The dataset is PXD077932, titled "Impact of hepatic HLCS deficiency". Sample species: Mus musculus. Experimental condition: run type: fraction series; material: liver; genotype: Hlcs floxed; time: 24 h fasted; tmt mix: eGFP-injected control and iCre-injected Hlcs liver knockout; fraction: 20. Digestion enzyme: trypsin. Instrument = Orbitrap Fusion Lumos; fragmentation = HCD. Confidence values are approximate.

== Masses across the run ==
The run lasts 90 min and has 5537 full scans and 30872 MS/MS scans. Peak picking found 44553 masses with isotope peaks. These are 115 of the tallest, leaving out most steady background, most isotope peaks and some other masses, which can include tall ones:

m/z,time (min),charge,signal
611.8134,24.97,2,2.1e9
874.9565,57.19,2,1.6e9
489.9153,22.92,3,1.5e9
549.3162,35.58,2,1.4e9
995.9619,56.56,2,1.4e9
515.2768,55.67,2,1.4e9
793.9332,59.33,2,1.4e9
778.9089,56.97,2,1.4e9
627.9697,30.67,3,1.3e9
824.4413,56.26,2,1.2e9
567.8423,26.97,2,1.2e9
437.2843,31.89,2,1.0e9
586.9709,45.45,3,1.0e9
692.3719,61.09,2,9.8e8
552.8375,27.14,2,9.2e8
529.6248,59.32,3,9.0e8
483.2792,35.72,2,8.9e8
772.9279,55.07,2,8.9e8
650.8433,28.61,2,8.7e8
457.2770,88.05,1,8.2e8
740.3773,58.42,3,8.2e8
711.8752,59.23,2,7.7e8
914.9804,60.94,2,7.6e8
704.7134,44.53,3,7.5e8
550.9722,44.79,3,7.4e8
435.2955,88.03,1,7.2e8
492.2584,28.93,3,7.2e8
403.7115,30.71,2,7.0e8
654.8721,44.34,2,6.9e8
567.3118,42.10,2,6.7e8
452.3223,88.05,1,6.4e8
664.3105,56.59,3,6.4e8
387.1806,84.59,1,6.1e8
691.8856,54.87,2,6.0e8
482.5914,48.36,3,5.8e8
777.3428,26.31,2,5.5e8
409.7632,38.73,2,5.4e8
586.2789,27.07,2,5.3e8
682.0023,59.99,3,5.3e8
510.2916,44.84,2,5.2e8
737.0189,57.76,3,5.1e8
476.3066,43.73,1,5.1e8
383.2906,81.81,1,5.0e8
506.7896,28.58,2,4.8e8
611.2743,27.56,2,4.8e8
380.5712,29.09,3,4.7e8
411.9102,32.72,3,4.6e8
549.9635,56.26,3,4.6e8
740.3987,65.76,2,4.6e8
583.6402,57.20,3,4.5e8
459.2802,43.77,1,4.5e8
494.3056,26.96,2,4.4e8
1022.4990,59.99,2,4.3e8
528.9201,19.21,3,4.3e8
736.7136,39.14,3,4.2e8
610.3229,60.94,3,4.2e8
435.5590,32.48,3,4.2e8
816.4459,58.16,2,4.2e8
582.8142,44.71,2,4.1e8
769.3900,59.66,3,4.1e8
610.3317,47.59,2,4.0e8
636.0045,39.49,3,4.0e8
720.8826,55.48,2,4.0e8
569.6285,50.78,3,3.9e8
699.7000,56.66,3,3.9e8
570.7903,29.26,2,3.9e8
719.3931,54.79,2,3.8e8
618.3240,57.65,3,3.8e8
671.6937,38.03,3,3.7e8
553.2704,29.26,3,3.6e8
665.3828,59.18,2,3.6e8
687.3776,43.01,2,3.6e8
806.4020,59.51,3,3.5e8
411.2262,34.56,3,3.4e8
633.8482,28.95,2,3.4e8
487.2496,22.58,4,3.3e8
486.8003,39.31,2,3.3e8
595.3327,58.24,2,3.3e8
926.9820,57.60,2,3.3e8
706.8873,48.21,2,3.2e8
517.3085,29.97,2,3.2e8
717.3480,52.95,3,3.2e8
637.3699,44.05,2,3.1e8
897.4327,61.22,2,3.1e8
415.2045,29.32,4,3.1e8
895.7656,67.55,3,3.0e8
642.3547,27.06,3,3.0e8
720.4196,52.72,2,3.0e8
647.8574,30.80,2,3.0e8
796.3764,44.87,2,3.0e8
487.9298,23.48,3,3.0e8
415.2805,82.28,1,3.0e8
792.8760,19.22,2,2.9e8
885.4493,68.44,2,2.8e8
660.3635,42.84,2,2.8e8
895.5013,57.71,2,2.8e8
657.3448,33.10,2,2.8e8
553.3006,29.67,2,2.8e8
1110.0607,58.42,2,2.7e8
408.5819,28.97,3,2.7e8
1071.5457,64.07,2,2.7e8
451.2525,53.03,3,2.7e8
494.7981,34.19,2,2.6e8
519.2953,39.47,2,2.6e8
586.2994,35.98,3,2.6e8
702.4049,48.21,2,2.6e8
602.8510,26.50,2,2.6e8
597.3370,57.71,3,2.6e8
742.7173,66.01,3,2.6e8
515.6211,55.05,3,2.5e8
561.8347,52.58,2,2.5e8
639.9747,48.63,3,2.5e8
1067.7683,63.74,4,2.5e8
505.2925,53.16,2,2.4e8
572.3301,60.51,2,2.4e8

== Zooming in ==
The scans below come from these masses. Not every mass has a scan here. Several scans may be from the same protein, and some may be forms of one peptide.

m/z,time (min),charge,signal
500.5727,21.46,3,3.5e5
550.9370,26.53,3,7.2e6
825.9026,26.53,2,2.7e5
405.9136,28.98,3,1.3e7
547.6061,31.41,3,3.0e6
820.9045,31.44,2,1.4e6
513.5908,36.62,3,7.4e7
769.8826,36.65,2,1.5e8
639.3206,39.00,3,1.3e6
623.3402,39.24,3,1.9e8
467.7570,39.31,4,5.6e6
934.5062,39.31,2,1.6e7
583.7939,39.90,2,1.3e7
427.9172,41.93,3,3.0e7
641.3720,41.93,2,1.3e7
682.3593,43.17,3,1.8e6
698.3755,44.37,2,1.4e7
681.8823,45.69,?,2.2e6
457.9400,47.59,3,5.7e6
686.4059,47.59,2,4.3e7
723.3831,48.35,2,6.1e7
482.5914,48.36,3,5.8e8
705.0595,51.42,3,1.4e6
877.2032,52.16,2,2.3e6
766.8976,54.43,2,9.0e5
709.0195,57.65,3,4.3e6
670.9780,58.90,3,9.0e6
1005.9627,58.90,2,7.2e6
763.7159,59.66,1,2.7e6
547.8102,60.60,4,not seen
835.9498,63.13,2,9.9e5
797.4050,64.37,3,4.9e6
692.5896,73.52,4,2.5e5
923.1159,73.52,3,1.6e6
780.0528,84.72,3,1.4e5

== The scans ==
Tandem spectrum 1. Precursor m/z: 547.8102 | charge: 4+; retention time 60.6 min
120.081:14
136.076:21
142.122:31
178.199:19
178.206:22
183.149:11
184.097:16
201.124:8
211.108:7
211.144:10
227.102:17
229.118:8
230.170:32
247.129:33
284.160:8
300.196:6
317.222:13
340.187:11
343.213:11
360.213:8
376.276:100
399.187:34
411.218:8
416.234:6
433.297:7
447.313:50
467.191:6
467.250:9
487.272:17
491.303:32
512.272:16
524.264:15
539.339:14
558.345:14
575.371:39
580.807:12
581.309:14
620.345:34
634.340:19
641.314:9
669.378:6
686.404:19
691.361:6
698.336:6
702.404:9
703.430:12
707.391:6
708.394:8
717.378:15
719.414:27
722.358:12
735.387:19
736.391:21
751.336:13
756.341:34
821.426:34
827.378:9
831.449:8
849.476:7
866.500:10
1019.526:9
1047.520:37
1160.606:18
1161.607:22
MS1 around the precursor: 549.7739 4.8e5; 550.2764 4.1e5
Sequences that fit:
1. GHRIEEVPELPLVVEDK(+229.16) (0.99)
Protein: Large ribosomal subunit protein uL4 (Rpl4, Q9D8E6)
Peak labels: y1 376.276; y2 491.303; y3 620.345; y4 719.414; y4 2+ 360.213; b6 722.358; b7 821.426; b7 2+ 411.218; b9 1047.520; b9 2+ 524.264; b10 1160.606; b10 2+ 580.807; a9 1019.526; PEL internal 340.187; intact tag 230.170; b10 2+ M+1 581.309; b10 M+1 1161.607

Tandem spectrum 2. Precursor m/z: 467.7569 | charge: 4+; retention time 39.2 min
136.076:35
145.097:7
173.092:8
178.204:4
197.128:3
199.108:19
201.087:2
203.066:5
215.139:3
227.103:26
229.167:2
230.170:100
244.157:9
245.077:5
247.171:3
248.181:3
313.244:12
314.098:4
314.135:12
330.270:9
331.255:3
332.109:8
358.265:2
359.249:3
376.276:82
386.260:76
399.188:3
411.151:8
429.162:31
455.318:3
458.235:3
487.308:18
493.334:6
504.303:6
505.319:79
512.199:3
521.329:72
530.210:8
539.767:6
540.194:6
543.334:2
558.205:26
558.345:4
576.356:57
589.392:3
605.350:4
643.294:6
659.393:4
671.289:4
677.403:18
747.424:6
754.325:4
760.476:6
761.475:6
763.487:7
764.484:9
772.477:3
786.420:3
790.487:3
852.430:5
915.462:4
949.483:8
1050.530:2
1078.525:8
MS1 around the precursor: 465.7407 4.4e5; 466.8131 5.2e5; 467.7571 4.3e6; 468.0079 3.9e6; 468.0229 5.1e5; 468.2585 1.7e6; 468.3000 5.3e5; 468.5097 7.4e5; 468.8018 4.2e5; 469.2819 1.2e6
Sequences that fit:
1. YK(+229.16)PESDELTAEK(+229.16) (0.99)
Protein: Protein disulfide-isomerase (P4hb, P09103)
Peak labels: y1 376.276; y2 505.319; y3 576.356; y4 677.403; y5 790.487; b2 521.329; b4 747.424; b6 949.483; b7 1078.525; b7 2+ 539.767; y1-H2O 358.265; y1-NH3 359.249; y2-H2O 487.308; y2-H2O 2+ 244.157; y3-H2O 558.345; y4-H2O 659.393; y5-H2O 772.477; b2-NH3 504.303; a2 493.334; a7 1050.530; TA-CO internal 145.097; TA internal 173.092; LT-H2O internal 197.128; PE-CO internal 199.108; AE internal 201.087; SD internal 203.066; LT internal 215.139; PE internal 227.103; DE internal 245.077; ESD-H2O internal 314.098; PES internal 314.135; ESD internal 332.109; PESD internal 429.162; K(+229.16)P internal 455.318; PESDE internal 558.205; PESDEL internal 671.289; immonium Y 136.076; intact tag 230.170

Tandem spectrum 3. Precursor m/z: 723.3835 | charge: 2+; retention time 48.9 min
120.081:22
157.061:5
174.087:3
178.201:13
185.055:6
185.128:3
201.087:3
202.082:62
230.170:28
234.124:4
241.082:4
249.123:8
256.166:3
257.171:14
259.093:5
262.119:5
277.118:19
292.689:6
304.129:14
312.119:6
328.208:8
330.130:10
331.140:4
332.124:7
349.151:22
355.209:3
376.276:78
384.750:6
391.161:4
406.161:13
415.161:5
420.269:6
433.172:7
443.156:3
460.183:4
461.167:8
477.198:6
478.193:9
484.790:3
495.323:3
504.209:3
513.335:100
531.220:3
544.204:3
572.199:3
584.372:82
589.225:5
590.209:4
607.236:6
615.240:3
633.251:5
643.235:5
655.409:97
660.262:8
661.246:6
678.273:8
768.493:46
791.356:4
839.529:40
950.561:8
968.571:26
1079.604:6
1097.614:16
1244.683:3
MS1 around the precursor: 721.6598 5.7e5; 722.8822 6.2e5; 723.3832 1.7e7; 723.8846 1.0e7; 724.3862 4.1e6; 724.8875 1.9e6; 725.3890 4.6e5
Sequences that fit:
1. SNFEEALAAHK(+229.16) (0.99)
Protein: Protein disulfide-isomerase (P4hb, P09103)
Peak labels: y1 376.276; y2 513.335; y3 584.372; y4 655.409; y5 768.493; y5 2+ 384.750; y6 839.529; y6 2+ 420.269; y7 968.571; y7 2+ 484.790; y8 1097.614; y9 1244.683; b2 202.082; b3 349.151; b4 478.193; b5 607.236; b6 678.273; b7 791.356; y2-H2O 495.323; y7-H2O 950.561; y8-H2O 1079.604; b2-NH3 185.055; b3-H2O 331.140; b3-NH3 332.124; b4-H2O 460.183; b4-NH3 461.167; b5-H2O 589.225; b5-NH3 590.209; b6-H2O 660.262; b6-NH3 661.246; a2 174.087; AL internal 185.128; EA internal 201.087; NF-CO internal 234.124; EE-H2O internal 241.082; FE-CO internal 249.123; ALA internal 256.166; EE internal 259.093; NF internal 262.119; FE internal 277.118; EEA-H2O internal 312.119; EEA internal 330.130; NFE internal 391.161; FEE internal 406.161; FEEA internal 477.198; immonium F 120.081; intact tag 230.170

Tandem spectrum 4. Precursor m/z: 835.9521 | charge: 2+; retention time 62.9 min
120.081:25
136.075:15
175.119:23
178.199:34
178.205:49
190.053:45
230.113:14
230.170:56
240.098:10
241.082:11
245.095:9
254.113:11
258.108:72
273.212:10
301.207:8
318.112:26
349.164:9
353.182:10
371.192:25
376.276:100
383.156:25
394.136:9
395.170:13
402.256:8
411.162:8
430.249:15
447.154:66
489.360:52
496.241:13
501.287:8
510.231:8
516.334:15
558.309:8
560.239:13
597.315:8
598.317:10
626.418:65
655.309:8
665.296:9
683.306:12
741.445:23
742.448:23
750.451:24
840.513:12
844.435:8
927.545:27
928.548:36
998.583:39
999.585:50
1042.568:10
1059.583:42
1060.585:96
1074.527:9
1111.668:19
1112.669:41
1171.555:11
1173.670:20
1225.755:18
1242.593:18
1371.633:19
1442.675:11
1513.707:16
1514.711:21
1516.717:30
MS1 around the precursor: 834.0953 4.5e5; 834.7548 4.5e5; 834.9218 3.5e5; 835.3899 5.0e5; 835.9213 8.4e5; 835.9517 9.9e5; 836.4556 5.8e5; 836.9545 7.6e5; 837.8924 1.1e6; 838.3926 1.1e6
Sequences that fit:
1. (+42.01)-M(+15.99)QEIIASVDHIK(+229.16) (0.99)
Protein: Cleavage and polyadenylation specificity factor subunit 4 (Cpsf4, Q8BQZ5)
Peak labels: y1 376.276; y2 489.360; y3 626.418; y4 741.445; y5 840.513; y6 927.545; y7 998.583; y8 1111.668; b1 190.053; b2 318.112; b3 447.154; b4 560.239; b2-CH4SO 254.113; b3-CH4SO 383.156; b4-CH4SO 496.241; b5-H2O 655.309; QEI-H2O internal 353.182; QEI internal 371.192; intact tag 230.170

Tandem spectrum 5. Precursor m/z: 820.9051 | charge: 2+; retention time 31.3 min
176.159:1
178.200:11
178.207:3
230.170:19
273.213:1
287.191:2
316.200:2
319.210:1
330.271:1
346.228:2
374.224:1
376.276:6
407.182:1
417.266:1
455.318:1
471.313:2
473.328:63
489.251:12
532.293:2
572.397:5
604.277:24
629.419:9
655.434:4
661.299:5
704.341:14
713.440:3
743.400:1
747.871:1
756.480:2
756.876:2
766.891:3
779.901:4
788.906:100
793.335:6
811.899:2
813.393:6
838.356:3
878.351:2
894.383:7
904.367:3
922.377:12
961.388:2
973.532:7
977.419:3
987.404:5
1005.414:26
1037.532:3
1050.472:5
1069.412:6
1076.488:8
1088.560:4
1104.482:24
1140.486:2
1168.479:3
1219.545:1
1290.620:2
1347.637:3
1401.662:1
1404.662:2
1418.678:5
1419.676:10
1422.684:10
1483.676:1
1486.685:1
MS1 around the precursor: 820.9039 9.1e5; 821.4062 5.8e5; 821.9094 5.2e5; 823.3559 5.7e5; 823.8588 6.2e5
Sequences that fit:
1. (+229.16)-GSDDGC(+57.02)TM(+15.99)VPK(+229.16) (0.99)
Protein: Sphingomyelin phosphodiesterase 2 (Smpd2, O70572)
Peak labels: y1 376.276; y2 473.328; y3 572.397; y7 1037.532; b1 287.191; b2 374.224; b3 489.251; b4 604.277; b5 661.299; b7 922.377; b8 1069.412; b9 1168.479; y2-H2O 455.318; y4-CH4SO 655.434; y5-CH4SO 756.480; y7-CH4SO 973.532; y8-CH4SO 1088.560; y10-CH4SO 1290.620; b7-H2O 904.367; b8-CH4SO 1005.414; b9-CH4SO 1104.482; a2 346.228; a7 894.383; a9 1140.486; parent-CH4SO 2+ 788.906; parent-H2O 2+ 811.899; intact tag 230.170

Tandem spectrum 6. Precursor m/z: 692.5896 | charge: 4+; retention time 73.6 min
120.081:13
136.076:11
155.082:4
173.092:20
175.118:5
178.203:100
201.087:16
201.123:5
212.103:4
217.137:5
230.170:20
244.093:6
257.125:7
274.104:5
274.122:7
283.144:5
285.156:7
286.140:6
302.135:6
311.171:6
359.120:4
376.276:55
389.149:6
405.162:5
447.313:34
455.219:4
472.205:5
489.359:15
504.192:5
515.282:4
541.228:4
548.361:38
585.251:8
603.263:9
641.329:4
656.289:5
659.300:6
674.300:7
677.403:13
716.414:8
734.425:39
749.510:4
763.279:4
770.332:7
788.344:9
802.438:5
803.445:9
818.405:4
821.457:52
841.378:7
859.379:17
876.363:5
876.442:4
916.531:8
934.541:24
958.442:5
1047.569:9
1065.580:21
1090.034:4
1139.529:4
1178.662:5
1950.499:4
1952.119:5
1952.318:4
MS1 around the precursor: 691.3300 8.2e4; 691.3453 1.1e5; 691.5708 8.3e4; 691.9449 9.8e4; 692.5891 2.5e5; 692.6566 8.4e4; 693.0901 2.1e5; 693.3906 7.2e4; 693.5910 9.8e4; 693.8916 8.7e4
Sequences that fit:
1. AETSDVANAVLDGADC(+57.02)IMLSGETAK(+229.16) (0.99)
Protein: Pyruvate kinase PKLR (Pklr, P53657)
Peak labels: y1 376.276; y2 447.313; y3 548.361; y4 677.403; y5 734.425; y6 821.457; y7 934.541; y8 1065.580; y9 1178.662; b2 201.087; b3 302.135; b5 504.192; b6 603.263; b7 674.300; b8 788.344; b9 859.379; b10 958.442; y5-H2O 716.414; y6-H2O 803.445; y7-H2O 916.531; y8-H2O 1047.569; b6-H2O 585.251; b7-H2O 656.289; b8-H2O 770.332; a2 173.092; LS internal 201.123; DGA internal 244.093; ANA internal 257.125; SGE internal 274.104; C(+57.02)I internal 274.122; VAN internal 285.156; DVA internal 286.140; DGAD internal 359.120; DC(+57.02)I internal 389.149; C(+57.02)IM internal 405.162; intact tag 230.170

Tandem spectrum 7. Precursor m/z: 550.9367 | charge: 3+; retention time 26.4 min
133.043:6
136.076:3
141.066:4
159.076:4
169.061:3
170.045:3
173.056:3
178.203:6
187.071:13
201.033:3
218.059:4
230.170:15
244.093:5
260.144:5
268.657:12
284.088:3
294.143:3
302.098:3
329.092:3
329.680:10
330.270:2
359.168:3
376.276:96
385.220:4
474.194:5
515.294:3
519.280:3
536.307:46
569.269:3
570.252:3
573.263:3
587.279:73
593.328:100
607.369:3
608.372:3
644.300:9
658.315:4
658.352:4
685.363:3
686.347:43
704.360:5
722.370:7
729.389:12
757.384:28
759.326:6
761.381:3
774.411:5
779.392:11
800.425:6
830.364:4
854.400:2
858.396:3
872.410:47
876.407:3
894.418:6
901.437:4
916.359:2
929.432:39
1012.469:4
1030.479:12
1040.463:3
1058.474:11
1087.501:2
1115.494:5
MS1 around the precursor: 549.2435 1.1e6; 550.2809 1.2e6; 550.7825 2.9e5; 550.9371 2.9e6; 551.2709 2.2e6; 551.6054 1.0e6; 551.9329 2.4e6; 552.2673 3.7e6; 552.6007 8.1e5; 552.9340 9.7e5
Sequences that fit:
1. LDRSDVADGEGC(+57.02)K(+229.16) (0.99)
Protein: Lon protease homolog 2, peroxisomal (Lonp2, Q9DBN5)
Peak labels: y1 376.276; y2 536.307; y2 2+ 268.657; y3 593.328; y4 722.370; y5 779.392; y6 894.418; b3 385.220; b5 587.279; b5 2+ 294.143; b6 686.347; b7 757.384; b8 872.410; b9 929.432; b10 1058.474; b11 1115.494; y2-NH3 519.280; y2-NH3 2+ 260.144; y4-H2O 704.360; y5-H2O 761.381; y6-H2O 876.407; b5-H2O 569.269; b5-NH3 570.252; b8-H2O 854.400; b10-H2O 1040.463; a6 658.352; a7 729.389; a9 901.437; a10 1030.479; a11 1087.501; AD-CO internal 159.076; DG internal 173.056; AD internal 187.071; GC(+57.02) internal 218.059; ADG internal 244.093; DGE-H2O internal 284.088; DGE internal 302.098; DRS internal 359.168; DRSD internal 474.194; immonium C(cam) 133.043; intact tag 230.170

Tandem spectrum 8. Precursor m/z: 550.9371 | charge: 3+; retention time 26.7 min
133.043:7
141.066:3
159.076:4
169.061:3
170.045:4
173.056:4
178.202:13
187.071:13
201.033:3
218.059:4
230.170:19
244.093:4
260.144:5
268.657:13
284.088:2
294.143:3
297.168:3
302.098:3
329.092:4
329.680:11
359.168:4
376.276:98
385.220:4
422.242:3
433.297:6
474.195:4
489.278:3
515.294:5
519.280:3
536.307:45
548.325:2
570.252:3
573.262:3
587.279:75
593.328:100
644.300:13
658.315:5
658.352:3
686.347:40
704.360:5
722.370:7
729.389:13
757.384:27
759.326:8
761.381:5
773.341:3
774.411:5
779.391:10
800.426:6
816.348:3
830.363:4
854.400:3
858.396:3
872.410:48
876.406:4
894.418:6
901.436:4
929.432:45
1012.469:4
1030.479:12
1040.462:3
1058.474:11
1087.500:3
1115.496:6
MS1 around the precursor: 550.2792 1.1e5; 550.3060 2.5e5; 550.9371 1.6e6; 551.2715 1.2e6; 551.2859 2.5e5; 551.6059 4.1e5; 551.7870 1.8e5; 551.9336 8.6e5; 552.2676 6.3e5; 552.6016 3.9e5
Same precursor as scan 7 and at about the same time. Shared peaks include scan 7's b11, y1, y2, y2 2+, y3, y4, y5 and y6.
Sequences that fit:
1. LDRSDVADGEGC(+57.02)K(+229.16) (0.99)
Protein: Lon protease homolog 2, peroxisomal (Lonp2, Q9DBN5)
Peak labels: y1 376.276; y2 536.307; y2 2+ 268.657; y3 593.328; y3 2+ 297.168; y4 722.370; y5 779.391; y6 894.418; b3 385.220; b5 587.279; b5 2+ 294.143; b6 686.347; b7 757.384; b8 872.410; b9 929.432; b10 1058.474; b11 1115.496; y2-NH3 519.280; y2-NH3 2+ 260.144; y4-H2O 704.360; y5-H2O 761.381; y6-H2O 876.406; b5-NH3 570.252; b8-H2O 854.400; b10-H2O 1040.462; a6 658.352; a7 729.389; a9 901.436; a10 1030.479; a11 1087.500; AD-CO internal 159.076; DG internal 173.056; AD internal 187.071; GC(+57.02) internal 218.059; ADG internal 244.093; DGE-H2O internal 284.088; DGE internal 302.098; DRS internal 359.168; DRSD internal 474.195; immonium C(cam) 133.043; intact tag 230.170

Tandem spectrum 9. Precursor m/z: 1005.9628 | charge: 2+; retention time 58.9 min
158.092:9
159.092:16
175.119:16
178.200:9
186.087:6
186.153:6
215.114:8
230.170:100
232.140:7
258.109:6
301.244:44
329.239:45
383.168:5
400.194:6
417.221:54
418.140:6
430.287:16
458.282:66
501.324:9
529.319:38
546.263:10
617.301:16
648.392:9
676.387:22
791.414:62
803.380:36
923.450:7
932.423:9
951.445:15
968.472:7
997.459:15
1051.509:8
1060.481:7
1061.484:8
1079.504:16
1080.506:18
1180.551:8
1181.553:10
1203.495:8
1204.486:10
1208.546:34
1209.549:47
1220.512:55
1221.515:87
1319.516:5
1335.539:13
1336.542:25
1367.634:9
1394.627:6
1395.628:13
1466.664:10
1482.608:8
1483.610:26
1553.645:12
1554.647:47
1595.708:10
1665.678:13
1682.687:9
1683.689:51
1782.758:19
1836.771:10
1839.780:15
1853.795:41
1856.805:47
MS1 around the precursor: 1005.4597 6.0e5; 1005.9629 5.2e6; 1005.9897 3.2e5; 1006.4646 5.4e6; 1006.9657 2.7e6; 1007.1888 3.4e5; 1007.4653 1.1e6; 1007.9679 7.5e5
Sequences that fit:
1. (+229.16)-VEAFDC(+57.02)QEWAEGQGR (0.99)
Protein: Acetyl-coenzyme A thioesterase (Acot12, Q9DBK0)
Peak labels: y1 175.119; y2 232.140; y4 417.221; y5 546.263; y6 617.301; y7 803.380; y8 932.423; y9 1060.481; y10 1220.512; y11 1335.539; y12 1482.608; y13 1553.645; y14 1682.687; b1 329.239; b2 458.282; b3 529.319; b4 676.387; b5 791.414; b6 951.445; b7 1079.504; b8 1208.546; b9 1394.627; y1-NH3 158.092; y2-NH3 215.114; y4-NH3 400.194; y10-NH3 1203.495; b7-H2O 1061.484; a1 301.244; a2 430.287; a3 501.324; a4 648.392; a6 923.450; a7 1051.509; a8 1180.551; parent-NH3 2+ 997.459; GQ internal 186.087; QE internal 258.109; C(+57.02)QE internal 418.140; immonium W 159.092; intact tag 230.170; b7 M+1 1080.506; a8 M+1 1181.553; b8 M+1 1209.549

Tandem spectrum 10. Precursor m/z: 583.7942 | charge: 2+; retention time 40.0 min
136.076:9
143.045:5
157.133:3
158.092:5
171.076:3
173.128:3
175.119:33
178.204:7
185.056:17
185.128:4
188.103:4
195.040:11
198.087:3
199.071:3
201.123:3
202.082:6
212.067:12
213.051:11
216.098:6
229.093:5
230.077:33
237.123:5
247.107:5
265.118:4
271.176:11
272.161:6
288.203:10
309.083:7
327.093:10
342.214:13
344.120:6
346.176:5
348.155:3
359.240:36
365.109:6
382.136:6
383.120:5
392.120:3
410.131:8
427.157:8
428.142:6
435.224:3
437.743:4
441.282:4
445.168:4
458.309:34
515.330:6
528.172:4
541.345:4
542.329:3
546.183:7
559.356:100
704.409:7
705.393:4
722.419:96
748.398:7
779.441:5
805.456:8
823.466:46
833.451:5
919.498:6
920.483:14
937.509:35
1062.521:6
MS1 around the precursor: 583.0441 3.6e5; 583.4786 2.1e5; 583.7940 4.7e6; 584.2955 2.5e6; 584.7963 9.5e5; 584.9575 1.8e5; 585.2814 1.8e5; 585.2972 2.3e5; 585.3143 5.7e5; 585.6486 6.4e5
Sequences that fit:
1. DNNTYTVALR (0.99)
Protein: Acetyl-coenzyme A thioesterase (Acot12, Q9DBK0)
Peak labels: y1 175.119; y2 288.203; y3 359.240; y4 458.309; y5 559.356; y6 722.419; y7 823.466; y8 937.509; b2 230.077; b3 344.120; b4 445.168; y1-NH3 158.092; y2-NH3 271.176; y3-NH3 342.214; y4-NH3 441.282; y5-H2O 541.345; y5-NH3 542.329; y6-H2O 704.409; y6-NH3 705.393; y7-H2O 805.456; y8-H2O 919.498; y8-NH3 920.483; b2-H2O 212.067; b2-NH3 213.051; b3-NH3 327.093; b4-H2O 427.157; b4-NH3 428.142; a2 202.082; AL-CO internal 157.133; TV-CO internal 173.128; AL internal 185.128; NT-CO internal 188.103; NT-H2O internal 198.087; TV internal 201.123; NT internal 216.098; NN internal 229.093; TY-CO internal 237.123; TY-H2O internal 247.107; TY internal 265.118; TVA internal 272.161; YTVA internal 435.224; immonium Y 136.076

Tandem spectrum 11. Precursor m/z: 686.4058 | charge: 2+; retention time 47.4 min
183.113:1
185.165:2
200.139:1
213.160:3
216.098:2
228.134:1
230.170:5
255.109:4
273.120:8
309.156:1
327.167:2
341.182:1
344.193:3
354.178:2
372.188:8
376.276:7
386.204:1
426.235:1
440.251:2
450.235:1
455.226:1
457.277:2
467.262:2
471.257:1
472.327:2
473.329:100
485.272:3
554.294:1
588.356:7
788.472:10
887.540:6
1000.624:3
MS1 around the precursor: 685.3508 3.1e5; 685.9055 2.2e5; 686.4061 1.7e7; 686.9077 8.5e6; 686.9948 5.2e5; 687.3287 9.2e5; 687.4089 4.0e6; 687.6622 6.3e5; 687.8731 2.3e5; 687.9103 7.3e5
Sequences that fit:
1. GSQVLVTVDPK(+229.16) (0.99)
Protein: Pyruvate kinase PKLR (Pklr, P53657)
Peak labels: y1 376.276; y2 473.329; y3 588.356; y5 788.472; y6 887.540; y7 1000.624; b3 273.120; b4 372.188; b5 485.272; b3-H2O 255.109; b4-H2O 354.178; b5-H2O 467.262; a4 344.193; a5 457.277; VL-CO internal 185.165; QV-CO internal 200.139; VL internal 213.160; SQ internal 216.098; QV internal 228.134; intact tag 230.170

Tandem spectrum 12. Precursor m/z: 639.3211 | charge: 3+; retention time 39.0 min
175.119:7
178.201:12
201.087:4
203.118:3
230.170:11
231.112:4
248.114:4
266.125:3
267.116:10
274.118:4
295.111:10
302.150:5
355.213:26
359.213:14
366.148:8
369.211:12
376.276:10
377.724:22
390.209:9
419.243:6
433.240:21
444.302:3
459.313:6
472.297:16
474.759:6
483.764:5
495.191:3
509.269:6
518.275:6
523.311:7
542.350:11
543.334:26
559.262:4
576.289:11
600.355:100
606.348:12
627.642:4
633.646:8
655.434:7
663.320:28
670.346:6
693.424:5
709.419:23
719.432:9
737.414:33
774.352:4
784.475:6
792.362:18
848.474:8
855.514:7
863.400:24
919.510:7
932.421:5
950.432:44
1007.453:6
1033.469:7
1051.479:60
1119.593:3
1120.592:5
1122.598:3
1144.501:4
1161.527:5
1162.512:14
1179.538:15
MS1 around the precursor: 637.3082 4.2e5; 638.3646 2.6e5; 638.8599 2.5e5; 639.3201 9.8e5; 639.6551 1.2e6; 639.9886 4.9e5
Sequences that fit:
1. (+229.16)-ELAGHQTSAESWGTGR (0.99)
Protein: Large ribosomal subunit protein uL4 (Rpl4, Q9D8E6)
Peak labels: y1 175.119; y4 390.209; y5 576.289; y6 663.320; y7 792.362; y8 863.400; y9 950.432; y10 1051.479; y11 1179.538; b1 359.213; b2 472.297; b3 543.334; b4 600.355; b5 737.414; b5 2+ 369.211; b6 2+ 433.240; b7 2+ 483.764; y5-NH3 559.262; y7-H2O 774.352; y9-H2O 932.421; y10-H2O 1033.469; y11-H2O 1161.527; y11-NH3 1162.512; b7-H2O 2+ 474.759; b8-H2O 2+ 518.275; a2 444.302; a5 709.419; parent-NH3 3+ 633.646; AE internal 201.087; HQ internal 266.125; SW internal 274.118; intact tag 230.170

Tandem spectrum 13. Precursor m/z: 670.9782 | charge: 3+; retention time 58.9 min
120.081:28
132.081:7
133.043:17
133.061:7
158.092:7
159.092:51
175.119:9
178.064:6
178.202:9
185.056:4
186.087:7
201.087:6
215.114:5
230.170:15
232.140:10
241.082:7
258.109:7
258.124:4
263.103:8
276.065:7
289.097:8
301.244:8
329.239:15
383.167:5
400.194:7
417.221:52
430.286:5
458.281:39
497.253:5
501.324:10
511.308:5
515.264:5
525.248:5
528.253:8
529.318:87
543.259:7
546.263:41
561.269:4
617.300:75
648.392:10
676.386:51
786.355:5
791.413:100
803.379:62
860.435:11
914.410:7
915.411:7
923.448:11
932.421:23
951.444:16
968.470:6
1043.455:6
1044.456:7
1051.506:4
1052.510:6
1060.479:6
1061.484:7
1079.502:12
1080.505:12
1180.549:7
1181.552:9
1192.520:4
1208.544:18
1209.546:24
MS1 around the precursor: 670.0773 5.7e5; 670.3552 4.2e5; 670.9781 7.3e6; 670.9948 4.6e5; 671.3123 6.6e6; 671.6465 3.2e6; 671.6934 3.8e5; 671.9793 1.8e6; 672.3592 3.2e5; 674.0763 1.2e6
The same neutral mass as scan 9, in a different charge state and at about the same time. Recurring here: that scan's y1, y2, y4, y5, y6, y7, y8 and y9.
Sequences that fit:
1. (+229.16)-VEAFDC(+57.02)QEWAEGQGR (0.99)
Protein: Acetyl-coenzyme A thioesterase (Acot12, Q9DBK0)
Peak labels: y1 175.119; y2 232.140; y4 417.221; y5 546.263; y6 617.300; y7 803.379; y8 932.421; y9 1060.479; b1 329.239; b2 458.281; b3 529.318; b4 676.386; b5 791.413; b6 951.444; b7 1079.502; b8 1208.544; y1-NH3 158.092; y2-NH3 215.114; y4-NH3 400.194; y5-H2O 528.253; y7-NH3 786.355; y8-H2O 914.410; y9-NH3 1043.455; b3-H2O 511.308; b7-H2O 1061.484; a1 301.244; a2 430.286; a3 501.324; a4 648.392; a6 923.448; a7 1051.506; a8 1180.549; GQ internal 186.087; EA internal 201.087; QE internal 258.109; WA internal 258.124; FD internal 263.103; DC(+57.02) internal 276.065; C(+57.02)Q internal 289.097; immonium F 120.081; immonium C(cam) 133.043; immonium W 159.092; intact tag 230.170; y8-H2O M+1 915.411; y9-NH3 M+1 1044.456; b7 M+1 1080.505; a8 M+1 1181.552; b8 M+1 1209.546

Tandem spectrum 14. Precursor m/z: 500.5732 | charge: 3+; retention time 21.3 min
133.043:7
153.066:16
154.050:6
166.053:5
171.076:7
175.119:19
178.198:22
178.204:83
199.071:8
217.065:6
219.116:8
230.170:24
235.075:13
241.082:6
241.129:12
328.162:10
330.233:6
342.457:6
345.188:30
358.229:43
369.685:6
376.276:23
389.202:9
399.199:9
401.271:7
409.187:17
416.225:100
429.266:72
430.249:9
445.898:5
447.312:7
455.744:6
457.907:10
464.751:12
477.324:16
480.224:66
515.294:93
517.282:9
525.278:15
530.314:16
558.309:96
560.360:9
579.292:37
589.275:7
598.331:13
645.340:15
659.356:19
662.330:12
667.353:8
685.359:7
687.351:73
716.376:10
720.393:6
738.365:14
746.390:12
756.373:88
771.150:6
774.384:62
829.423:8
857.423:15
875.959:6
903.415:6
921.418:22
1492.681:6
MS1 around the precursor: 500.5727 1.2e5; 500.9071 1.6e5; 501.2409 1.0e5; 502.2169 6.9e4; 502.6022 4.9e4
Sequences that fit:
1. (+229.16)-QAEESM(+15.99)VASM(+15.99)R (0.99)
Protein: ADP-ribosylation factor GTPase-activating protein 2 (Arfgap2, Q99K28)
Peak labels: y1 175.119; y3 409.187; y4 480.224; y5 579.292; b1 358.229; b2 429.266; b3 558.309; b4 687.351; b5 774.384; b6 921.418; y2-NH3 2+ 153.066; y3-CH4SO 345.188; y4-CH4SO 416.225; y5-CH4SO 515.294; y6-CH4SO 662.330; b5-H2O 756.373; b6-CH4SO 857.423; b6-H2O 903.415; a1 330.233; a2 401.271; a3 530.314; a4 659.356; a5 746.390; SM(+15.99)-H2O internal 217.065; SM(+15.99) internal 235.075; intact tag 230.170

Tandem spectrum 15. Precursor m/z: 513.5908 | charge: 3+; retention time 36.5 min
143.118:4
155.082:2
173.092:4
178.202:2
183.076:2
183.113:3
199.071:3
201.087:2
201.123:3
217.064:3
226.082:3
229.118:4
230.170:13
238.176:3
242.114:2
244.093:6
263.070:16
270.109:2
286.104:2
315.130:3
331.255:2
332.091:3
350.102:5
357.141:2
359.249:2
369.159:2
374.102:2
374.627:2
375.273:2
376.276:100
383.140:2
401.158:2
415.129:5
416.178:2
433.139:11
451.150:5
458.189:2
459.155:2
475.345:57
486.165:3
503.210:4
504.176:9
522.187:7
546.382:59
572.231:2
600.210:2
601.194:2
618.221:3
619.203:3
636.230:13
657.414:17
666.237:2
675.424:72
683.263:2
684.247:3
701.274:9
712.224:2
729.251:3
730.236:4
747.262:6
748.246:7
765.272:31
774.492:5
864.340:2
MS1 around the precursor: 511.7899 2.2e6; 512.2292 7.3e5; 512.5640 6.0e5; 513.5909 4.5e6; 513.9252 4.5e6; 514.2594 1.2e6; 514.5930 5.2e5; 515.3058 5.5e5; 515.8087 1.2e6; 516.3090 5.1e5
Sequences that fit:
1. M(+15.99)DSTANEVEAVK(+229.16) (0.99)
Protein: Protein disulfide-isomerase (P4hb, P09103)
Peak labels: y1 376.276; y2 475.345; y2 2+ 238.176; y3 546.382; y4 675.424; y5 774.492; b2 263.070; b3 350.102; b4 451.150; b5 522.187; b6 636.230; b7 765.272; b8 864.340; y1-NH3 359.249; y4-H2O 657.414; b2-CH4SO 199.071; b3-CH4SO 286.104; b3-H2O 332.091; b4-H2O 433.139; b5-CH4SO 458.189; b5-H2O 504.176; b6-CH4SO 572.231; b6-H2O 618.221; b6-NH3 619.203; b7-CH4SO 701.274; b7-H2O 747.262; b7-NH3 748.246; TA-H2O internal 155.082; TA internal 173.092; EA-H2O internal 183.076; EA internal 201.087; EV-CO internal 201.123; NE-H2O internal 226.082; EV internal 229.118; NE internal 244.093; ANE internal 315.130; TANE internal 416.178; intact tag 230.170

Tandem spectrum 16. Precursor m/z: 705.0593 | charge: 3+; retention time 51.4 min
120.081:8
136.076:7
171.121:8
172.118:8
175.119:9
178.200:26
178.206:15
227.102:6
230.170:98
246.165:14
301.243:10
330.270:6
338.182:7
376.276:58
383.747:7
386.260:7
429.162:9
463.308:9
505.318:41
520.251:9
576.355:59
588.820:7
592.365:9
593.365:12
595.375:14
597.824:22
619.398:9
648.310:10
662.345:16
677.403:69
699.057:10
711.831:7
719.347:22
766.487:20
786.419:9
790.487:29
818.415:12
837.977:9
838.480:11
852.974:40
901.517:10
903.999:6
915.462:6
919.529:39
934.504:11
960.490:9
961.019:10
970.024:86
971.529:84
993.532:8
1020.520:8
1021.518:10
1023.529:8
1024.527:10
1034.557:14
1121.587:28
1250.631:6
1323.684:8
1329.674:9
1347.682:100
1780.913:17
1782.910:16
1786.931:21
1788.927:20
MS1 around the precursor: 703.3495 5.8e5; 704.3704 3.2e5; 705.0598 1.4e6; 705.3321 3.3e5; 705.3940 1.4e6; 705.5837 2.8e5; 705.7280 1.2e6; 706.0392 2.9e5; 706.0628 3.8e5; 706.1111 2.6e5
Sequences that fit: not identified

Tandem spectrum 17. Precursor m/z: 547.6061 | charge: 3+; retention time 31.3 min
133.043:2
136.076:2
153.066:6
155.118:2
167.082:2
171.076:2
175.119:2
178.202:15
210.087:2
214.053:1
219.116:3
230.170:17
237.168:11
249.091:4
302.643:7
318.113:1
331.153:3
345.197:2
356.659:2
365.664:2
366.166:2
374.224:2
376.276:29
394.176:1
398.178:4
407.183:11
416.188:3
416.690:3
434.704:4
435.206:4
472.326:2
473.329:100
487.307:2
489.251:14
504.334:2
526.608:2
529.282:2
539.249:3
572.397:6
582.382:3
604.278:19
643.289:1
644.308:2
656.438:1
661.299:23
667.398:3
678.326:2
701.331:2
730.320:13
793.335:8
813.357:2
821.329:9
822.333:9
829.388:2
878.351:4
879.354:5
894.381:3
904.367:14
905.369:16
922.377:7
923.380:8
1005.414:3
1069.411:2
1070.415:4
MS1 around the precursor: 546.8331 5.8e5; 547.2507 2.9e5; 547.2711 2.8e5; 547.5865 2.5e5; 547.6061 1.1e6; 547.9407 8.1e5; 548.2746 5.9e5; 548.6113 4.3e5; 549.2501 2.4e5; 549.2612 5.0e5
The same neutral mass as scan 5, at another charge and at about the same time. Shared peaks include scan 5's b3, b4, b5, b7, b8, y1, y2 and y3.
Sequences that fit:
1. (+229.16)-GSDDGC(+57.02)TM(+15.99)VPK(+229.16) (0.99)
Protein: Sphingomyelin phosphodiesterase 2 (Smpd2, O70572)
Peak labels: y1 376.276; y2 473.329; y2 2+ 237.168; y3 572.397; b2 374.224; b3 489.251; b4 604.278; b5 661.299; b6 821.329; b7 922.377; b8 1069.411; b5-H2O 643.289; b7-H2O 904.367; b8-CH4SO 1005.414; a6 793.335; a7 894.381; TM(+15.99) internal 249.091; immonium C(cam) 133.043; intact tag 230.170; b6 M+1 822.333; b7-H2O M+1 905.369; b7 M+1 923.380

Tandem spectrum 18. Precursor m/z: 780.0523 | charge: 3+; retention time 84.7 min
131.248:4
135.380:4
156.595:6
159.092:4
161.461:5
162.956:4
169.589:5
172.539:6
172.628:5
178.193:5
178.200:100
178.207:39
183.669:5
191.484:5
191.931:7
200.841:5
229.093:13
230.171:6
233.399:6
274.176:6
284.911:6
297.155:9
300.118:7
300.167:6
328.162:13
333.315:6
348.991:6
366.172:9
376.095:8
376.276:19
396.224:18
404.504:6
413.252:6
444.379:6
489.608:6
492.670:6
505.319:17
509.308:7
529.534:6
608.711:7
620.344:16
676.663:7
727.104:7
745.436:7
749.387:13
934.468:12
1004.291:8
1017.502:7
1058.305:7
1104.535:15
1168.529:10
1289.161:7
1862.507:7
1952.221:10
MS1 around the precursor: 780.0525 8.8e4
Sequences that fit: no confident match

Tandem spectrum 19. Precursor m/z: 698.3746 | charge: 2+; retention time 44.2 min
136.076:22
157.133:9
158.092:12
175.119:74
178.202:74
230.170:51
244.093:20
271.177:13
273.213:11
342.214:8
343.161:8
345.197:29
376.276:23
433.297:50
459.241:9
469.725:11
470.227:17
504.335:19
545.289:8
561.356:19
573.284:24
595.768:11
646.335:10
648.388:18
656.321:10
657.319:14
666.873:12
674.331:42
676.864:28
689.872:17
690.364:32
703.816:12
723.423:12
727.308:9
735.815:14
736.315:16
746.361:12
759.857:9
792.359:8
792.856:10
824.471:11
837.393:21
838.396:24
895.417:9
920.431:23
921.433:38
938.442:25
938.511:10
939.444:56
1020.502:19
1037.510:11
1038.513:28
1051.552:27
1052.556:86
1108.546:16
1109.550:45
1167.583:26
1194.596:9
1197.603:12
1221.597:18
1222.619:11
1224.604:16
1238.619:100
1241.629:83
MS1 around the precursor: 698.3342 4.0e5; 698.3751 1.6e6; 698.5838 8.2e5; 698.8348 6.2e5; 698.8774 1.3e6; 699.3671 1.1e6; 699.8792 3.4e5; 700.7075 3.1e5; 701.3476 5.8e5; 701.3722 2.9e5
Compared with scan 10, this peptide measures about 229.16 Da heavier. The peaks in common include scan 10's y1. Shifted by that mass: scan 10's b2 to 459.241, b3 to 573.284, b4 to 674.331.
Sequences that fit:
1. (+229.16)-DNNTYTVALR (0.99)
Protein: Acetyl-coenzyme A thioesterase (Acot12, Q9DBK0)
Peak labels: y1 175.119; y9 1051.552; b1 345.197; b2 459.241; b3 573.284; b4 674.331; b5 837.393; b6 938.442; b7 1037.510; b8 1108.546; y1-NH3 158.092; y2-NH3 271.177; y3-NH3 342.214; b4-H2O 656.321; b6-H2O 920.431; a3 545.289; a4 646.335; immonium Y 136.076; intact tag 230.170

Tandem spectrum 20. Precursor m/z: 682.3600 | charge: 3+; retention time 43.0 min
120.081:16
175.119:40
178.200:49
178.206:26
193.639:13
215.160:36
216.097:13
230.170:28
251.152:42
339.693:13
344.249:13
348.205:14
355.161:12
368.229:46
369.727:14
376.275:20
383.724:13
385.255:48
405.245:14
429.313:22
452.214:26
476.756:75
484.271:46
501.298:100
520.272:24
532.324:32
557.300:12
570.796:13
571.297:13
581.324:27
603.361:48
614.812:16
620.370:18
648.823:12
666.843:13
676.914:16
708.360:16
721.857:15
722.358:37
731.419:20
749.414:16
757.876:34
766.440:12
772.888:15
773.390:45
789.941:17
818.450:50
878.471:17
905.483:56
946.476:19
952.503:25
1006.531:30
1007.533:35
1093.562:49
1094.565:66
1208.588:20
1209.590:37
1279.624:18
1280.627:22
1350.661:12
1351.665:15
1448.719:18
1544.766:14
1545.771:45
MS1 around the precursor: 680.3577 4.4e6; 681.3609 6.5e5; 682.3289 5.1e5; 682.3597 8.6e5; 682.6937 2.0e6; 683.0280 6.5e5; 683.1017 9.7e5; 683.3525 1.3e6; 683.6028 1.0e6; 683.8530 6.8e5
Sequences that fit:
1. (+229.16)-RDPPAADSTSSQAFPLR (0.99)
Protein: Gag protein (Q6YIY0)
Peak labels: y1 175.119; y3 385.255; y4 532.324; y5 603.361; y6 731.419; y7 818.450; y8 905.483; y9 1006.531; y10 1093.562; y11 1208.588; y12 1279.624; y13 1350.661; y15 1544.766; y15 2+ 772.888; b1 2+ 193.639; b2 501.298; b2 2+ 251.152; b4 2+ 348.205; b5 766.440; b5 2+ 383.724; b7 952.503; b7 2+ 476.756; b8 2+ 520.272; b9 2+ 570.796; b12 2+ 721.857; y3-NH3 368.229; b2-NH3 484.271; b3-NH3 581.324; b4-NH3 2+ 339.693; b5-NH3 749.414; b11-H2O 2+ 648.823; SQ internal 216.097; PAAD internal 355.161; PPAAD internal 452.214; immonium F 120.081; intact tag 230.170; b9 2+ M+1 571.297; y9 M+1 1007.533; y10 M+1 1094.565; y12 M+1 1280.627; y13 M+1 1351.665

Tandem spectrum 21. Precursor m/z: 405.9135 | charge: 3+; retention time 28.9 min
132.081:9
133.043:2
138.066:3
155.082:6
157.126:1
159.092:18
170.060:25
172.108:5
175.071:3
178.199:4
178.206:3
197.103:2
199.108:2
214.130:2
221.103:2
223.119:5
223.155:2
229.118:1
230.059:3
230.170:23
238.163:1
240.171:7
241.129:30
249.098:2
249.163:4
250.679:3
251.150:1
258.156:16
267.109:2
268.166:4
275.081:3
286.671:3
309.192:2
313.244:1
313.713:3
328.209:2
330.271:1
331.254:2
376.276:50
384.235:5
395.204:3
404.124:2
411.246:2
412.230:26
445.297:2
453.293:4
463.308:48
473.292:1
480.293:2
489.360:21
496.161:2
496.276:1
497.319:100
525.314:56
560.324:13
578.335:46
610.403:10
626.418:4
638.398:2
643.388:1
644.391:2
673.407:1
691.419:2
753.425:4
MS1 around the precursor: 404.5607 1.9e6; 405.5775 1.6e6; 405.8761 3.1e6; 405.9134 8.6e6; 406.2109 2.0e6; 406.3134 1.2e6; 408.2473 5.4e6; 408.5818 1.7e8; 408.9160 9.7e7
Sequences that fit:
1. TRPGLIDSK(+229.16) (0.99)
Protein: Lon protease homolog 2, peroxisomal (Lonp2, Q9DBN5)
Peak labels: y1 376.276; y2 463.308; y3 578.335; y4 691.419; b2 258.156; b4 412.230; b5 525.314; b6 638.398; b7 753.425; y2-H2O 445.297; y2-H2O 2+ 223.155; y3-H2O 560.324; y4-H2O 673.407; b2-NH3 241.129; b4-NH3 395.204; a4 384.235; a5 497.319; a6 610.403; PG internal 155.082; ID internal 229.118; PGL internal 268.166; PGLID internal 496.276; intact tag 230.170

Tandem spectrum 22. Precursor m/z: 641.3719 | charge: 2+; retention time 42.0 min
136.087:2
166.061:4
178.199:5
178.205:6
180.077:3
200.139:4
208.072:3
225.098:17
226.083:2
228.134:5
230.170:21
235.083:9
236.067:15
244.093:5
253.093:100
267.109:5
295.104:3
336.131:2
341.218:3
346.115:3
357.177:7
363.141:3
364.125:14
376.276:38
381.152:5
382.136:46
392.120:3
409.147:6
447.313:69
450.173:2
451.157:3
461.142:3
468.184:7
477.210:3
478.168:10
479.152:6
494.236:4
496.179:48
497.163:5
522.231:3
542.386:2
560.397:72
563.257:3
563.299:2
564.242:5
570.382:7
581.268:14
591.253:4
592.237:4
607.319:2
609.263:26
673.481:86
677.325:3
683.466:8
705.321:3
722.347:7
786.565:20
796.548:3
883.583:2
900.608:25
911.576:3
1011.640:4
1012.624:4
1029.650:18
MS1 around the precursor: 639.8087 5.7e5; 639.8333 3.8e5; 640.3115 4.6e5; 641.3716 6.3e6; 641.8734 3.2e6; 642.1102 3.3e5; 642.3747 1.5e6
Sequences that fit:
1. DHENIIIAK(+229.16) (0.99)
Protein: Protein disulfide-isomerase (P4hb, P09103)
Peak labels: y1 376.276; y2 447.313; y3 560.397; y4 673.481; y5 786.565; y6 900.608; y7 1029.650; b2 253.093; b3 382.136; b4 496.179; b5 609.263; b6 722.347; y3-H2O 542.386; y6-NH3 883.583; y7-H2O 1011.640; y7-NH3 1012.624; b2-H2O 235.083; b3-H2O 364.125; b4-H2O 478.168; b4-NH3 479.152; b5-H2O 591.253; b5-NH3 592.237; b6-NH3 705.321; a2 225.098; a4 468.184; a5 581.268; NI-CO internal 200.139; EN-H2O internal 226.083; NI internal 228.134; EN internal 244.093; HE internal 267.109; NII internal 341.218; ENI internal 357.177; HEN-H2O internal 363.141; HEN internal 381.152; HENI internal 494.236; intact tag 230.170

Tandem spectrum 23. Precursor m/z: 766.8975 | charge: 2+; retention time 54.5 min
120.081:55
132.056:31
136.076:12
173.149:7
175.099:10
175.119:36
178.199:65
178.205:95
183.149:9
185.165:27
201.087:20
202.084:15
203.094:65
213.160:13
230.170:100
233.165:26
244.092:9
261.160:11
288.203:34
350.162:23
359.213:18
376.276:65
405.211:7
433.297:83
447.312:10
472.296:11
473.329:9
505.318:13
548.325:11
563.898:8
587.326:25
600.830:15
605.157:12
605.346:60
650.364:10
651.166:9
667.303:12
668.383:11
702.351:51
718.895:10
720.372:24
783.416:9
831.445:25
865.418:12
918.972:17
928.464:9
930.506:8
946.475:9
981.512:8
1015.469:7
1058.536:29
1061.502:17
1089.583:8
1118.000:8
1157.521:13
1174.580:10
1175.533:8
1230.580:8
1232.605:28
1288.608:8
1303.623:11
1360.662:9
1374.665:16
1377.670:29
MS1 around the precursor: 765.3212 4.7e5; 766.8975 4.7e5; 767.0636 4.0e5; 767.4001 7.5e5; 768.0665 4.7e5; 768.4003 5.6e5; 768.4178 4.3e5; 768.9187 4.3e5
Sequences that fit:
1. (+229.16)-ELDDYYEK(+229.16) (0.99)
Protein: Inhibitor of growth protein 1 (Ing1, Q9QXV3)
Peak labels: y1 376.276; y2 505.318; y3 668.383; y4 831.445; y5 946.475; y6 1061.502; y7 1174.580; b1 359.213; b2 472.296; b3 587.326; b4 702.351; b5 865.418; b7 1157.521; y3-H2O 650.364; y5-H2O 928.464; immonium Y 136.076; intact tag 230.170

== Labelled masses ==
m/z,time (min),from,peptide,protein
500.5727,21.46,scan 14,(+229.16)-QAEESM(+15.99)VASM(+15.99)R,Arfgap2
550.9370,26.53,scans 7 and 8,LDRSDVADGEGC(+57.02)K(+229.16),Lonp2
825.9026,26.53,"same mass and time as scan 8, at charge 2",LDRSDVADGEGC(+57.02)K(+229.16),Lonp2
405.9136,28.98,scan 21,TRPGLIDSK(+229.16),Lonp2
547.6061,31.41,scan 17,(+229.16)-GSDDGC(+57.02)TM(+15.99)VPK(+229.16),Smpd2
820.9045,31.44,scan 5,(+229.16)-GSDDGC(+57.02)TM(+15.99)VPK(+229.16),Smpd2
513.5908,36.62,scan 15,M(+15.99)DSTANEVEAVK(+229.16),P4hb
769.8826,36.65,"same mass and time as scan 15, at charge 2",M(+15.99)DSTANEVEAVK(+229.16),P4hb
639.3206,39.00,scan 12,(+229.16)-ELAGHQTSAESWGTGR,Rpl4
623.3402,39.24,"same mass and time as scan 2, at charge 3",YK(+229.16)PESDELTAEK(+229.16),P4hb
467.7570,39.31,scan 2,YK(+229.16)PESDELTAEK(+229.16),P4hb
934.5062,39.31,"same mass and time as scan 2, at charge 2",YK(+229.16)PESDELTAEK(+229.16),P4hb
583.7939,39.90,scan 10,DNNTYTVALR,Acot12
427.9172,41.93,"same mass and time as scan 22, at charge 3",DHENIIIAK(+229.16),P4hb
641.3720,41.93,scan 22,DHENIIIAK(+229.16),P4hb
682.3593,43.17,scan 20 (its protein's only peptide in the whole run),(+229.16)-RDPPAADSTSSQAFPLR,Gag protein (Q6YIY0) (rests on one peptide)
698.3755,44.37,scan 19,(+229.16)-DNNTYTVALR,Acot12
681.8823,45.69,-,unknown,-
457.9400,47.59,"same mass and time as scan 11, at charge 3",GSQVLVTVDPK(+229.16),Pklr
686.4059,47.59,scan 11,GSQVLVTVDPK(+229.16),Pklr
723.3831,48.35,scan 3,SNFEEALAAHK(+229.16),P4hb
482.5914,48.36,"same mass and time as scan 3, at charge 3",SNFEEALAAHK(+229.16),P4hb
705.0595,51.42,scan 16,unknown,-
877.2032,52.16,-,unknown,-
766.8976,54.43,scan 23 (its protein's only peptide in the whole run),(+229.16)-ELDDYYEK(+229.16),Ing1 (rests on one peptide)
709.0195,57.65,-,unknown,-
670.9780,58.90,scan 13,(+229.16)-VEAFDC(+57.02)QEWAEGQGR,Acot12
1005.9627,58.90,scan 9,(+229.16)-VEAFDC(+57.02)QEWAEGQGR,Acot12
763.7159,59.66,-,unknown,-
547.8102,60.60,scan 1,GHRIEEVPELPLVVEDK(+229.16),Rpl4
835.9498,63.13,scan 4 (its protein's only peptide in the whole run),(+42.01)-M(+15.99)QEIIASVDHIK(+229.16),Cpsf4 (rests on one peptide)
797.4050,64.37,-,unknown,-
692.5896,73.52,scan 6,AETSDVANAVLDGADC(+57.02)IMLSGETAK(+229.16),Pklr
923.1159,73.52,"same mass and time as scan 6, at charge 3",AETSDVANAVLDGADC(+57.02)IMLSGETAK(+229.16),Pklr
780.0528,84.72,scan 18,unknown,-

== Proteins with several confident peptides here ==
- Scans 1 and 12: 2 peptides of Large ribosomal subunit protein uL4 (Rpl4, Q9D8E6). These scans cover residues 56-71 and 141-157 of its 419 residues.
- Scans 2, 3, 15 and 22: 4 peptides of Protein disulfide-isomerase (P4hb, P09103). These scans cover residues 34-44, 329-340 and 418-438 of its 509 residues.
- Scans 6 and 11: 2 peptides of Pyruvate kinase PKLR (Pklr, P53657). These scans cover residues 180-190 and 386-410 of its 574 residues.
- Scans 7, 8 and 21: 2 peptides of Lon protease homolog 2, peroxisomal (Lonp2, Q9DBN5). These scans cover residues 589-601 and 843-851 of its 852 residues.
- Scans 9, 10, 13 and 19: 2 peptides of Acetyl-coenzyme A thioesterase (Acot12, Q9DBK0). These scans cover residues 266-280 and 464-473 of its 556 residues.